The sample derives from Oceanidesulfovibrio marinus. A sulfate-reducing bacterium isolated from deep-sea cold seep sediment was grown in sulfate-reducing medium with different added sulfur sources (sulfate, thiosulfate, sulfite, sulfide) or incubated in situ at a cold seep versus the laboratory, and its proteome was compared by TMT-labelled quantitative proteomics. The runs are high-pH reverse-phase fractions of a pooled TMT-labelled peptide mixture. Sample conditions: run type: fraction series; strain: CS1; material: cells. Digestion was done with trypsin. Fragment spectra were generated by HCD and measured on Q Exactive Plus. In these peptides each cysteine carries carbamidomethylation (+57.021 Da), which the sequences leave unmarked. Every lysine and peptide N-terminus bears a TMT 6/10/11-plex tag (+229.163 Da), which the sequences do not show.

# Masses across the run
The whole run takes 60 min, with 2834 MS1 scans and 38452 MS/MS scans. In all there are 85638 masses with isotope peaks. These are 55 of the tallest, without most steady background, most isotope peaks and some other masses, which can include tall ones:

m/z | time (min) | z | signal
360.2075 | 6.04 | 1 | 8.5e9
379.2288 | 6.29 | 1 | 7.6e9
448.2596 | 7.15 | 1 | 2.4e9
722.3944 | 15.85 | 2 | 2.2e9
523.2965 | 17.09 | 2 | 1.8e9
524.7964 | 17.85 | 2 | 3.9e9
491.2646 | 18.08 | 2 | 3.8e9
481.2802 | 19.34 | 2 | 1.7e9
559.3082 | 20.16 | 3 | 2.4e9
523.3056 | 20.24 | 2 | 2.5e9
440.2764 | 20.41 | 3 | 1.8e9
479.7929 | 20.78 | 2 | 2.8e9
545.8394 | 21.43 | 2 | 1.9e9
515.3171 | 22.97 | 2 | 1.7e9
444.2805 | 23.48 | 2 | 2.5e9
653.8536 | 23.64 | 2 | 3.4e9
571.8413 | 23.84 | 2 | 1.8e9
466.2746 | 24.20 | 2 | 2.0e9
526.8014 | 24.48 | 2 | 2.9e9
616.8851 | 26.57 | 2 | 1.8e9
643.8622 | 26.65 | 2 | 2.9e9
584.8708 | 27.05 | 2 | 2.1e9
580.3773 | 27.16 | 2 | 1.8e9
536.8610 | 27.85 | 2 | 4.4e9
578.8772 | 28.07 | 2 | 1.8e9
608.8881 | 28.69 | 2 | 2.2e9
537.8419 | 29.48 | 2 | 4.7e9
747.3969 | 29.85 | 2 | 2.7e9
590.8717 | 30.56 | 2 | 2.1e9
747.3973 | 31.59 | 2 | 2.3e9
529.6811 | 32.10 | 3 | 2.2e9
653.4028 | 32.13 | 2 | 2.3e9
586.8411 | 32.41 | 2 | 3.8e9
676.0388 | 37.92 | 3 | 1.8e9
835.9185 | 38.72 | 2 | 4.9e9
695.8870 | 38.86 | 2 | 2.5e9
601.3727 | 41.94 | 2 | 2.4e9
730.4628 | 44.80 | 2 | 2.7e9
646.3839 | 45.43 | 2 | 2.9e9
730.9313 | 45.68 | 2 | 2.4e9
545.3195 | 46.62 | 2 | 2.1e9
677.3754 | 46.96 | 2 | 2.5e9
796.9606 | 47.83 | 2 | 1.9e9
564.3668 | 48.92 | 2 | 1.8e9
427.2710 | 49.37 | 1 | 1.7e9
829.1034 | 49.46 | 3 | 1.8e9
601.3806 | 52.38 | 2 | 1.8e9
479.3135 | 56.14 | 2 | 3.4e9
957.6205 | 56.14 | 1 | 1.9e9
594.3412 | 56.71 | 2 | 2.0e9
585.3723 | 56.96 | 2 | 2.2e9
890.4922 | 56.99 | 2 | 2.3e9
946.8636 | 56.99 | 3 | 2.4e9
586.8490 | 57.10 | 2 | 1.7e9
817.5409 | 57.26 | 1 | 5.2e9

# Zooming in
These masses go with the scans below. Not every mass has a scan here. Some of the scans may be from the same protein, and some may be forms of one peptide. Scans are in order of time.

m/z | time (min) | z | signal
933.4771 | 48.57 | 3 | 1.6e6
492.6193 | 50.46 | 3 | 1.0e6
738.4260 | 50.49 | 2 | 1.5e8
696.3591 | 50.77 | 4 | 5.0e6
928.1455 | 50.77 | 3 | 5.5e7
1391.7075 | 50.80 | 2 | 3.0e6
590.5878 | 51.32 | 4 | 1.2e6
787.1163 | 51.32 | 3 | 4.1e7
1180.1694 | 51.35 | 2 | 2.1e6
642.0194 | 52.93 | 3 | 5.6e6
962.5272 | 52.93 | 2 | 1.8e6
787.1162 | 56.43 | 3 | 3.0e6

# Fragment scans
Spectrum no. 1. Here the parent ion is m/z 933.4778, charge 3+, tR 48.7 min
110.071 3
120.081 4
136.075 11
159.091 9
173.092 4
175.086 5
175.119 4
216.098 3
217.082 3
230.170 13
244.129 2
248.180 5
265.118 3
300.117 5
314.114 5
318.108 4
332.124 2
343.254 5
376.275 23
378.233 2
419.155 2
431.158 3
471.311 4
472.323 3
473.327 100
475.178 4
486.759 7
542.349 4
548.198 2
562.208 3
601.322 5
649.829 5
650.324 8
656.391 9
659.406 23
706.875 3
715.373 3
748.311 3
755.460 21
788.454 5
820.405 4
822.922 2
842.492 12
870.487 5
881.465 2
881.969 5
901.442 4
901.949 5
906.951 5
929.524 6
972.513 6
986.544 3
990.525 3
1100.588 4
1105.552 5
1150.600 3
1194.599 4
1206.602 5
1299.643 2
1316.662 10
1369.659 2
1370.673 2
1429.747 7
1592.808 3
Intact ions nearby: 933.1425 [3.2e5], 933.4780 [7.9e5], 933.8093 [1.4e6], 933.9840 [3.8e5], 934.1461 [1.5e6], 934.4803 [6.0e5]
Annotated peaks:
- immonium Y, 136.075
- immonium W, 159.091
- int NT, 216.098
- int TD, 217.082
- tag ion, 230.170
- int YT, 265.118
- int W(ox)E-H2O, 314.114
- int DW(ox), 318.108
- int W(ox)E, 332.124
- b1, 343.254
- y1, 376.275
- int TDW(ox), 419.155
- b2, 471.311
- y2, 473.327
- y5-H2O^2, 486.759
- b3, 542.349
- int TDW(ox)E, 548.198
- b4, 656.391
- y3, 659.406
- b5, 755.460
- y4, 788.454
- b6, 842.492
- b7, 929.524
- y5-H2O, 972.513
- b8, 986.544
- y5, 990.525
- b9, 1100.588
- y6, 1105.552
- y7, 1206.602
- b11-NH3, 1299.643
- b11, 1316.662
- y8, 1369.659
- y8 isotope, 1370.673
- b12, 1429.747
- b13, 1592.808
Shortlist:
1) LQANVSSGNTDLYTDW(ox)EWPK: favoured, 75%
Protein: Periplasmic [NiFe] hydrogenase large subunit (DQK91_07035, A0A6P1ZIP9), if the peptide is right

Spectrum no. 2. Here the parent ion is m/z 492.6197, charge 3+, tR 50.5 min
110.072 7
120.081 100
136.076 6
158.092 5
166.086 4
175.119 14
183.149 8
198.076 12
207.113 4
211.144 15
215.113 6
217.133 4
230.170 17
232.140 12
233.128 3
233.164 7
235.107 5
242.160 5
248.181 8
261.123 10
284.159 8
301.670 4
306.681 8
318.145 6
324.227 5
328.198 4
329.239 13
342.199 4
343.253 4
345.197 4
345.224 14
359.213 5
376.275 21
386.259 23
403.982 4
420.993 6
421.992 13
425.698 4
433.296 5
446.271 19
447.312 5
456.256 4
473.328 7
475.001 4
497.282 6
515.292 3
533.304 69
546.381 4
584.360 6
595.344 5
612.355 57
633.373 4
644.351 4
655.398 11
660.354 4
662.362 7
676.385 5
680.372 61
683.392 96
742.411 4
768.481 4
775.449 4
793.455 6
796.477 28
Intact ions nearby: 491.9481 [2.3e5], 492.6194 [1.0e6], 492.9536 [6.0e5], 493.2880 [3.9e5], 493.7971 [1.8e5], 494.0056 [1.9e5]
Annotated peaks:
- immonium F, 120.081
- y1-NH3, 158.092
- y1, 175.119
- int FS-CO, 207.113
- y2-NH3, 215.113
- tag ion, 230.170
- y2, 232.140
- int FS, 235.107
- y3-NH3, 328.198
- b1, 329.239
- y3, 345.224
- b2, 386.259
- y4, 446.271
- y5-H2O, 515.292
- y5, 533.304
- a4, 584.360
- b4, 612.355
- a5, 655.398
- y6-H2O, 662.362
- y6, 680.372
- b5, 683.392
- a6, 768.481
- y7-H2O, 775.449
- y7, 793.455
- b6, 796.477
Shortlist:
1) VGPEALFSTLGR: secure, 99%
Protein: Periplasmic [NiFe] hydrogenase large subunit (DQK91_07035, A0A6P1ZIP9)

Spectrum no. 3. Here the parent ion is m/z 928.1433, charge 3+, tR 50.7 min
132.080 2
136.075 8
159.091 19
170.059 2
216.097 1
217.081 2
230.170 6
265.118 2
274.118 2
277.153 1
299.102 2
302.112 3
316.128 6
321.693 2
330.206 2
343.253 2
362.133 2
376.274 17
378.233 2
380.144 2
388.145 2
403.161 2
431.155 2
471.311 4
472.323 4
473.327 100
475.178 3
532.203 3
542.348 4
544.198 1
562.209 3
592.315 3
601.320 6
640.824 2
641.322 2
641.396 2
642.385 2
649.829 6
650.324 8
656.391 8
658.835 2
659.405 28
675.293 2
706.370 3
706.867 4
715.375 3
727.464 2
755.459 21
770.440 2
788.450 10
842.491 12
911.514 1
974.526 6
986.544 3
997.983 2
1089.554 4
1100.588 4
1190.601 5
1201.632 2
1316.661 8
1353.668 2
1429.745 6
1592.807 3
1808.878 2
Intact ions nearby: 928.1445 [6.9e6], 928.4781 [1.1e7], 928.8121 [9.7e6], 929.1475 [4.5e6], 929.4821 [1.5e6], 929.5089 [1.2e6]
Annotated peaks:
- immonium Y, 136.075
- immonium W, 159.091
- int NT, 216.097
- int TD, 217.081
- tag ion, 230.170
- int YT, 265.118
- int DW-CO, 274.118
- int LY, 277.153
- int DW, 302.112
- int WE, 316.128
- y3-NH3^2, 321.693
- y3^2, 330.206
- b1, 343.253
- int YTD-H2O, 362.133
- y1, 376.274
- int YTD, 380.144
- int GNTD, 388.145
- int TDW, 403.161
- int DWE, 431.155
- b2, 471.311
- y2, 473.327
- int TDWE, 532.203
- b3, 542.348
- y3-H2O, 641.396
- y3-NH3, 642.385
- b4, 656.391
- y3, 659.405
- a5, 727.464
- b5, 755.459
- y4-H2O, 770.440
- y4, 788.450
- b6, 842.491
- b7-H2O, 911.514
- y5, 974.526
- b8, 986.544
- y6, 1089.554
- b9, 1100.588
- y7, 1190.601
- b10, 1201.632
- b11, 1316.661
- y8, 1353.668
- b12, 1429.745
- b13, 1592.807
- b15, 1808.878
Shortlist:
1) LQANVSSGNTDLYTDWEWPK: secure, 99%
Protein: Periplasmic [NiFe] hydrogenase large subunit (DQK91_07035, A0A6P1ZIP9)

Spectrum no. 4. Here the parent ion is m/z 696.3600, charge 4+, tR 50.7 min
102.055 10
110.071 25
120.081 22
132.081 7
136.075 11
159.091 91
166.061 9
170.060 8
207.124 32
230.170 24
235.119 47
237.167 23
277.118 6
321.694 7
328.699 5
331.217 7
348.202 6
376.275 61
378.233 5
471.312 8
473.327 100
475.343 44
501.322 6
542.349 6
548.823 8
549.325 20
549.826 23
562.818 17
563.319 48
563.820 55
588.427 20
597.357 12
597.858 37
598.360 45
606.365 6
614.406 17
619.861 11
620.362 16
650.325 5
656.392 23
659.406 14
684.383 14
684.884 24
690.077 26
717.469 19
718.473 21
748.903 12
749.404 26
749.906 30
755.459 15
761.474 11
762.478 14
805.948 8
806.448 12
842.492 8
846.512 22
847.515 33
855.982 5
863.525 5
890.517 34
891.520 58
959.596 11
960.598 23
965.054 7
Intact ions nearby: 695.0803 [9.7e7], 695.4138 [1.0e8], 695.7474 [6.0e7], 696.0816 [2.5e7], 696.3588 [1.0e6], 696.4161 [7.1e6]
The same neutral mass as scan 3, in a different charge state and at about the same time. Shared peaks include scan 3's b2, b3, b4, b5, b6, y1, y2 and y3.
Annotated peaks:
- immonium E, 102.055
- immonium Y, 136.075
- immonium W, 159.091
- tag ion, 230.170
- y2^2, 237.167
- y3-NH3^2, 321.694
- y1, 376.275
- b2, 471.312
- y2, 473.327
- b3, 542.349
- b4, 656.392
- y3, 659.406
- b5, 755.459
- b6, 842.492
Shortlist:
1) LQANVSSGNTDLYTDWEWPK: probable, 90%
Protein: Periplasmic [NiFe] hydrogenase large subunit (DQK91_07035, A0A6P1ZIP9)

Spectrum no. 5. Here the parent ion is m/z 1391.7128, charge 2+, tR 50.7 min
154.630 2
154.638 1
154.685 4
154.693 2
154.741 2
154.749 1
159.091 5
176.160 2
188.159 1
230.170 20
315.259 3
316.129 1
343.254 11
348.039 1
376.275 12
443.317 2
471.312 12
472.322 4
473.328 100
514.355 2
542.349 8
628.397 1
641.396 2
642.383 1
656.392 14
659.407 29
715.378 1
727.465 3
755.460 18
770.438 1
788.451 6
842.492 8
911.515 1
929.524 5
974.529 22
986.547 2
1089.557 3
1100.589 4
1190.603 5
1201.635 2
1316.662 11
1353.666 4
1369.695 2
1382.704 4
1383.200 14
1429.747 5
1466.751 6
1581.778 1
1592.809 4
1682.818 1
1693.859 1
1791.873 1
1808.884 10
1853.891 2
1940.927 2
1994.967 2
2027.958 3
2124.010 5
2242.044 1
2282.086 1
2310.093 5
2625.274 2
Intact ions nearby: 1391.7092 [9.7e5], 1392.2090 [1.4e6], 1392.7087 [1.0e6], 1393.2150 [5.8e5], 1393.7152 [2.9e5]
Same neutral mass as scan 4, at another charge and at about the same time. Recurring here: that scan's b2, b3, b4, b5, b6, y1, y2 and y3.
Annotated peaks:
- immonium W, 159.091
- tag ion, 230.170
- a1, 315.259
- int WE, 316.129
- b1, 343.254
- y1, 376.275
- a2, 443.317
- b2, 471.312
- y2, 473.328
- a3, 514.355
- b3, 542.349
- a4, 628.397
- y3-H2O, 641.396
- y3-NH3, 642.383
- b4, 656.392
- y3, 659.407
- a5, 727.465
- b5, 755.460
- y4-H2O, 770.438
- y4, 788.451
- b6, 842.492
- b7-H2O, 911.515
- b7, 929.524
- y5, 974.529
- b8, 986.547
- y6, 1089.557
- b9, 1100.589
- y7, 1190.603
- b10, 1201.635
- b11, 1316.662
- y8, 1353.666
- parent-H2O^2, 1382.704
- parent-NH3^2, 1383.200
- b12, 1429.747
- y9, 1466.751
- y10, 1581.778
- b13, 1592.809
- y11, 1682.818
- b14, 1693.859
- b15-NH3, 1791.873
- b15, 1808.884
- y13, 1853.891
- y14, 1940.927
- b16, 1994.967
- y15, 2027.958
- b17, 2124.010
- a18, 2282.086
- b18, 2310.093
Shortlist:
1) LQANVSSGNTDLYTDWEWPK: secure, 99%
Protein: Periplasmic [NiFe] hydrogenase large subunit (DQK91_07035, A0A6P1ZIP9)

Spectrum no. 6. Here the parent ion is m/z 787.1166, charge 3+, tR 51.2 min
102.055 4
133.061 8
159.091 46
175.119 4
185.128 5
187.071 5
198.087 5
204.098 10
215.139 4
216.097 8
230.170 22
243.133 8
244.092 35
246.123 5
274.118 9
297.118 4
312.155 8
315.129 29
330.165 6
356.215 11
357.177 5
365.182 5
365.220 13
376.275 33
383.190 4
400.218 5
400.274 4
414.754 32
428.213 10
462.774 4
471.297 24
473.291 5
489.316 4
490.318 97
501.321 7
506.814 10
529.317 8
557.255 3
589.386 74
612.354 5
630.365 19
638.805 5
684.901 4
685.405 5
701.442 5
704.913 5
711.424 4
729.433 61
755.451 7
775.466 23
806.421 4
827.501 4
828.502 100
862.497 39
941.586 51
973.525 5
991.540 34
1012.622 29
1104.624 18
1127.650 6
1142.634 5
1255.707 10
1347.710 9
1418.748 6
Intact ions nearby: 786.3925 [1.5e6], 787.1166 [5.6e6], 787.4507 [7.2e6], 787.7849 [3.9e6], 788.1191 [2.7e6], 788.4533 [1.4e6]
Annotated peaks:
- immonium E, 102.055
- immonium W, 159.091
- int IA, 185.128
- int AN(deam), 187.071
- int IE-CO, 215.139
- int N(deam)Q-CO, 216.097
- tag ion, 230.170
- int IE, 243.133
- int N(deam)Q, 244.092
- int SW-CO, 246.123
- int SW, 274.118
- int ETV-H2O, 312.155
- int AN(deam)Q, 315.129
- int ETV, 330.165
- int N(deam)QI, 357.177
- y1, 376.275
- b2, 400.274
- int IAN(deam)Q, 428.213
- y2-NH3, 473.291
- y2, 490.318
- a3, 501.321
- b3, 529.317
- y3, 589.386
- b4-H2O, 612.354
- b4, 630.365
- a5, 701.442
- b5-H2O, 711.424
- b5, 729.433
- y4, 775.466
- b6, 828.502
- y5, 862.497
- b7, 941.586
- y6-H2O, 973.525
- y6, 991.540
- b8, 1012.622
- y7, 1104.624
- b9, 1127.650
- b10, 1255.707
- y9, 1347.710
- y10, 1418.748
Shortlist:
1) GIETVVIAN(deam)QIESWVNK: secure, 98%
Protein: Periplasmic [NiFe] hydrogenase large subunit (DQK91_07035, A0A6P1ZIP9)

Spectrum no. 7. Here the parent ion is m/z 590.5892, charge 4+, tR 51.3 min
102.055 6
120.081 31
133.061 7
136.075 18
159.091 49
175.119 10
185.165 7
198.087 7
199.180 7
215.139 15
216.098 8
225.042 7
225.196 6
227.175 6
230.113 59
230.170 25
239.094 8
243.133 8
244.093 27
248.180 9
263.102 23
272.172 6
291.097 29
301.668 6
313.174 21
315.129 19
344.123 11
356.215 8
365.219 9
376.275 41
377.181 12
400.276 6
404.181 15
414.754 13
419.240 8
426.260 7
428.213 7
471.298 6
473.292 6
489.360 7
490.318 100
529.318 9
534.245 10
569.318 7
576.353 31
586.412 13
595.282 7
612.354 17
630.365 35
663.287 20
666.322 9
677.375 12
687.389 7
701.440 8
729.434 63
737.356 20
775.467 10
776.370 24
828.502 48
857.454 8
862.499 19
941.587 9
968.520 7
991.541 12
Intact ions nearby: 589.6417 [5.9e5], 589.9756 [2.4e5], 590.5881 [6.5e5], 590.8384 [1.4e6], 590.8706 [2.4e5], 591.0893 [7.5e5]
The same neutral mass as scan 6, in a different charge state and at about the same time. Shared peaks include that scan's b5, b6, b7, y1, y2, y4, y5 and y6.
Annotated peaks:
- immonium E, 102.055
- immonium W, 159.091
- tag ion, 230.170
- int AN(deam)Q, 315.129
- y1, 376.275
- b2, 400.276
- int IAN(deam)Q, 428.213
- y2-NH3, 473.292
- y2, 490.318
- b3, 529.318
- b4-H2O, 612.354
- b4, 630.365
- a5, 701.440
- b5, 729.434
- y4, 775.467
- b6, 828.502
- y5, 862.499
- b7, 941.587
- y6, 991.541
Shortlist:
1) GIETVVIAN(deam)QIESWVNK: favoured, 70%
2) GIETVVIANQ(deam)IESWVNK: outside chance, 15%
Protein: Periplasmic [NiFe] hydrogenase large subunit (DQK91_07035, A0A6P1ZIP9)

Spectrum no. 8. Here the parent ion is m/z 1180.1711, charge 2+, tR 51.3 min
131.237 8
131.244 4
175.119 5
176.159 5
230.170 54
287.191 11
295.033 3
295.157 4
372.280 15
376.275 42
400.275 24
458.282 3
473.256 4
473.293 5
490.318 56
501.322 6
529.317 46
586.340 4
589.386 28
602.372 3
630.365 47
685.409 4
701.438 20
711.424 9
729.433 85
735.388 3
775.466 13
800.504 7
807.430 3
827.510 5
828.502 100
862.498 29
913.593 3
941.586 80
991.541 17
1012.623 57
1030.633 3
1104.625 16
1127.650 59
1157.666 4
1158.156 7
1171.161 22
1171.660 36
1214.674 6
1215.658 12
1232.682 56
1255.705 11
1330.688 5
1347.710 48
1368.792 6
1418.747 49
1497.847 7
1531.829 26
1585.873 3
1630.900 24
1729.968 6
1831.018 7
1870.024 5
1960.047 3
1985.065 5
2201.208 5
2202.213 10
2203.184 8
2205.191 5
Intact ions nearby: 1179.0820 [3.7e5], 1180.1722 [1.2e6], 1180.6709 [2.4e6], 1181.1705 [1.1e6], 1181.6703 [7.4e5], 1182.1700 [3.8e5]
The same neutral mass as scan 6, at another charge and at about the same time. The peaks in common include scan 6's y2, y3, y4, y5, y6, y7, y9 and y10.
Annotated peaks:
- tag ion, 230.170
- b1, 287.191
- a2, 372.280
- y1, 376.275
- b2, 400.275
- y2-NH3, 473.293
- y2, 490.318
- a3, 501.322
- b3, 529.317
- y3, 589.386
- a4, 602.372
- b4, 630.365
- a5, 701.438
- b5-H2O, 711.424
- b5, 729.433
- y4, 775.466
- a6, 800.504
- b6, 828.502
- y5, 862.498
- a7, 913.593
- b7, 941.586
- y6, 991.541
- b8, 1012.623
- y7, 1104.625
- b9, 1127.650
- parent-H2O^2, 1171.161
- parent-NH3^2, 1171.660
- y8-H2O, 1214.674
- y8-NH3, 1215.658
- y8, 1232.682
- b10, 1255.705
- y9-NH3, 1330.688
- y9, 1347.710
- b11, 1368.792
- y10, 1418.747
- b12, 1497.847
- y11, 1531.829
- y12, 1630.900
- y13, 1729.968
- y14, 1831.018
- b15, 1870.024
- y15, 1960.047
Shortlist:
1) GIETVVIAN(deam)QIESWVNK: secure, 99%
Protein: Periplasmic [NiFe] hydrogenase large subunit (DQK91_07035, A0A6P1ZIP9)

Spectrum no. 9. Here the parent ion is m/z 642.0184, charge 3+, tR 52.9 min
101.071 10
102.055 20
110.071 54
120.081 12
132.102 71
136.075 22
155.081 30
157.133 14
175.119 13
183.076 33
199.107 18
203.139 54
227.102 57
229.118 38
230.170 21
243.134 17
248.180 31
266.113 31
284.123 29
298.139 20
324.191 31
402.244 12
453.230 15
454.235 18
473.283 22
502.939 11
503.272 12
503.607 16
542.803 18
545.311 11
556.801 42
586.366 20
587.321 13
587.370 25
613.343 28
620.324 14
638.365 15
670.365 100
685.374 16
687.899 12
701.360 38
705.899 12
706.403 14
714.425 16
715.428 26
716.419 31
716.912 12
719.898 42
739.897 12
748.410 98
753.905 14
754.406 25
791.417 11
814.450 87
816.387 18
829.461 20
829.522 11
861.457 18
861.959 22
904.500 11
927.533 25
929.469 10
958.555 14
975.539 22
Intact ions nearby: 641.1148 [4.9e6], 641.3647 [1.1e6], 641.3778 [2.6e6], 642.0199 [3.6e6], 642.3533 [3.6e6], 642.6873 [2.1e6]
Annotated peaks:
- immonium E, 102.055
- immonium H, 110.071
- y1, 132.102
- y2, 203.139
- tag ion, 230.170
- int GPE-H2O, 266.113
- int GPE, 284.123
- int PEA, 298.139
- b3, 545.311
- b8^2, 556.801
- b9^2, 613.343
- b10^2, 670.365
- b11^2, 719.898
- b12-NH3^2, 739.897
- b12^2, 748.410
- b5, 791.417
- b14^2, 861.457
- b14^2 isotope, 861.959
- b6, 904.500
- b7, 975.539
Shortlist:
1) TVDM(ox)VLAHLNVGPEAL: secure, 99%
Protein: Periplasmic [NiFe] hydrogenase large subunit (DQK91_07035, A0A6P1ZIP9)

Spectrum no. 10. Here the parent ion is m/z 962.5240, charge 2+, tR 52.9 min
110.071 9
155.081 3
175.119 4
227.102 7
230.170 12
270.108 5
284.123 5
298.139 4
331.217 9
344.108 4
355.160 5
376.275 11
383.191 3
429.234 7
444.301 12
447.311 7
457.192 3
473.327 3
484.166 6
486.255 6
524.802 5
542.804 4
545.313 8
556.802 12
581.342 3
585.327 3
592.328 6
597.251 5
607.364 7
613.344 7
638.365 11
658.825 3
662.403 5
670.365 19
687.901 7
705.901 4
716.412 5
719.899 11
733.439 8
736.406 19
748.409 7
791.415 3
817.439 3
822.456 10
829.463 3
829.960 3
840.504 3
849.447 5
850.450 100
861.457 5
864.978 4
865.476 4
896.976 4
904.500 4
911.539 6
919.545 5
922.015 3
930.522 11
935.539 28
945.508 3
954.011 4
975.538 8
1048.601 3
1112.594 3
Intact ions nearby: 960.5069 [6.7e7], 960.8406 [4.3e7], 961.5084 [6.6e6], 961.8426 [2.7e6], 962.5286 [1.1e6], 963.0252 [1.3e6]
Same neutral mass as scan 9, in a different charge state and at about the same time. Shared peaks include that scan's b6, b7, b8^2, b9^2, b10^2, b11^2, b12^2 and b14^2.
Annotated peaks:
- immonium H, 110.071
- tag ion, 230.170
- int GPE, 284.123
- int PEA, 298.139
- b1, 331.217
- int GPEA, 355.160
- int VGPE, 383.191
- y4, 429.234
- y5, 486.255
- b3, 545.313
- b8^2, 556.802
- y6, 585.327
- b9^2, 613.344
- b10^2, 670.365
- b11^2, 719.899
- b12^2, 748.409
- b5, 791.415
- b6-CH4SO, 840.504
- b14^2, 861.457
- b15^2, 896.976
- b6, 904.500
- b7-CH4SO, 911.539
- parent-CH4SO^2, 930.522
- parent-NH3^2, 954.011
- b7, 975.538
- b8-CH4SO, 1048.601
- b8, 1112.594
Shortlist:
1) TVDM(ox)VLAHLNVGPEAL: secure, 99%
Protein: Periplasmic [NiFe] hydrogenase large subunit (DQK91_07035, A0A6P1ZIP9)

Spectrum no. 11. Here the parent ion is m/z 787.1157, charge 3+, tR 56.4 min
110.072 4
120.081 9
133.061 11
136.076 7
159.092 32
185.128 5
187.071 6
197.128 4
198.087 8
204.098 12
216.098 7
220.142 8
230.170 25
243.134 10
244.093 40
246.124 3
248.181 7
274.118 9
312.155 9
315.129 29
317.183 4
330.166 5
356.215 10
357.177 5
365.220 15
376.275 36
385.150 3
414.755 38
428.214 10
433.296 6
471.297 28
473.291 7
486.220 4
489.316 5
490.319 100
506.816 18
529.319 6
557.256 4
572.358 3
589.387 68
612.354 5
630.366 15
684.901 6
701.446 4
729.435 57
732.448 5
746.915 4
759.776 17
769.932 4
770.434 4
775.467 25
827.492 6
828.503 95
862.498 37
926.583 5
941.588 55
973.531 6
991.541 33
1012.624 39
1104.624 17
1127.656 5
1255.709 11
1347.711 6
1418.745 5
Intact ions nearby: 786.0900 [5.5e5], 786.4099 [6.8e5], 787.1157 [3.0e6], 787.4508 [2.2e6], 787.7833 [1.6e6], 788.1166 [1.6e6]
Same neutral mass as scan 8, in a different charge state, but 5 min later. Recurring here: scan 8's y2, y3, y4, y5, y6, y7, y9 and y10.
Annotated peaks:
- immonium W, 159.092
- int IA, 185.128
- int AN(deam), 187.071
- int N(deam)Q-CO, 216.098
- tag ion, 230.170
- int IE, 243.134
- int N(deam)Q, 244.093
- int SW-CO, 246.124
- int SW, 274.118
- int ETV-H2O, 312.155
- int AN(deam)Q, 315.129
- int ETV, 330.166
- int N(deam)QI, 357.177
- y1, 376.275
- int IAN(deam)Q, 428.214
- y2-NH3, 473.291
- int N(deam)QIE, 486.220
- y2, 490.319
- b3, 529.319
- y3-NH3, 572.358
- y3, 589.387
- b4-H2O, 612.354
- b4, 630.366
- b5, 729.435
- y4, 775.467
- b6, 828.503
- y5, 862.498
- b7, 941.588
- y6-H2O, 973.531
- y6, 991.541
- b8, 1012.624
- y7, 1104.624
- b9, 1127.656
- b10, 1255.709
- y9, 1347.711
- y10, 1418.745
Shortlist:
1) GIETVVIAN(deam)QIESWVNK: secure, 98%
Protein: Periplasmic [NiFe] hydrogenase large subunit (DQK91_07035, A0A6P1ZIP9)

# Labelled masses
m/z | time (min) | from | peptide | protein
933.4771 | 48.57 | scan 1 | LQANVSSGNTDLYTDW(ox)EWPK (uncertain) | Periplasmic [NiFe] hydrogenase large subunit (A0A6P1ZIP9), if the peptide is right
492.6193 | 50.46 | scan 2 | VGPEALFSTLGR | Periplasmic [NiFe] hydrogenase large subunit (A0A6P1ZIP9)
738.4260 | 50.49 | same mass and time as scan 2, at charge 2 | VGPEALFSTLGR | Periplasmic [NiFe] hydrogenase large subunit (A0A6P1ZIP9)
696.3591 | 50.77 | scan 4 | LQANVSSGNTDLYTDWEWPK | Periplasmic [NiFe] hydrogenase large subunit (A0A6P1ZIP9)
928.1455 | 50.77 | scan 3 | LQANVSSGNTDLYTDWEWPK | Periplasmic [NiFe] hydrogenase large subunit (A0A6P1ZIP9)
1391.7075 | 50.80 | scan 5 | LQANVSSGNTDLYTDWEWPK | Periplasmic [NiFe] hydrogenase large subunit (A0A6P1ZIP9)
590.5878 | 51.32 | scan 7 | GIETVVIAN(deam)QIESWVNK (uncertain) | Periplasmic [NiFe] hydrogenase large subunit (A0A6P1ZIP9)
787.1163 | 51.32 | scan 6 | GIETVVIAN(deam)QIESWVNK | Periplasmic [NiFe] hydrogenase large subunit (A0A6P1ZIP9)
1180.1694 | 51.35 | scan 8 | GIETVVIAN(deam)QIESWVNK | Periplasmic [NiFe] hydrogenase large subunit (A0A6P1ZIP9)
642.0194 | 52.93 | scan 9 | TVDM(ox)VLAHLNVGPEAL | Periplasmic [NiFe] hydrogenase large subunit (A0A6P1ZIP9)
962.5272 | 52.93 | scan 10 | TVDM(ox)VLAHLNVGPEAL | Periplasmic [NiFe] hydrogenase large subunit (A0A6P1ZIP9)
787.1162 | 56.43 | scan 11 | GIETVVIAN(deam)QIESWVNK | Periplasmic [NiFe] hydrogenase large subunit (A0A6P1ZIP9)

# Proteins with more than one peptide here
- Scans 2, 3, 4, 5, 6, 7, 8, 9, 10 and 11: 4 peptides of Periplasmic [NiFe] hydrogenase large subunit (DQK91_07035, A0A6P1ZIP9). These scans cover residues 392-413 and 418-454 of its 554 residues. Scan 1 may belong here too.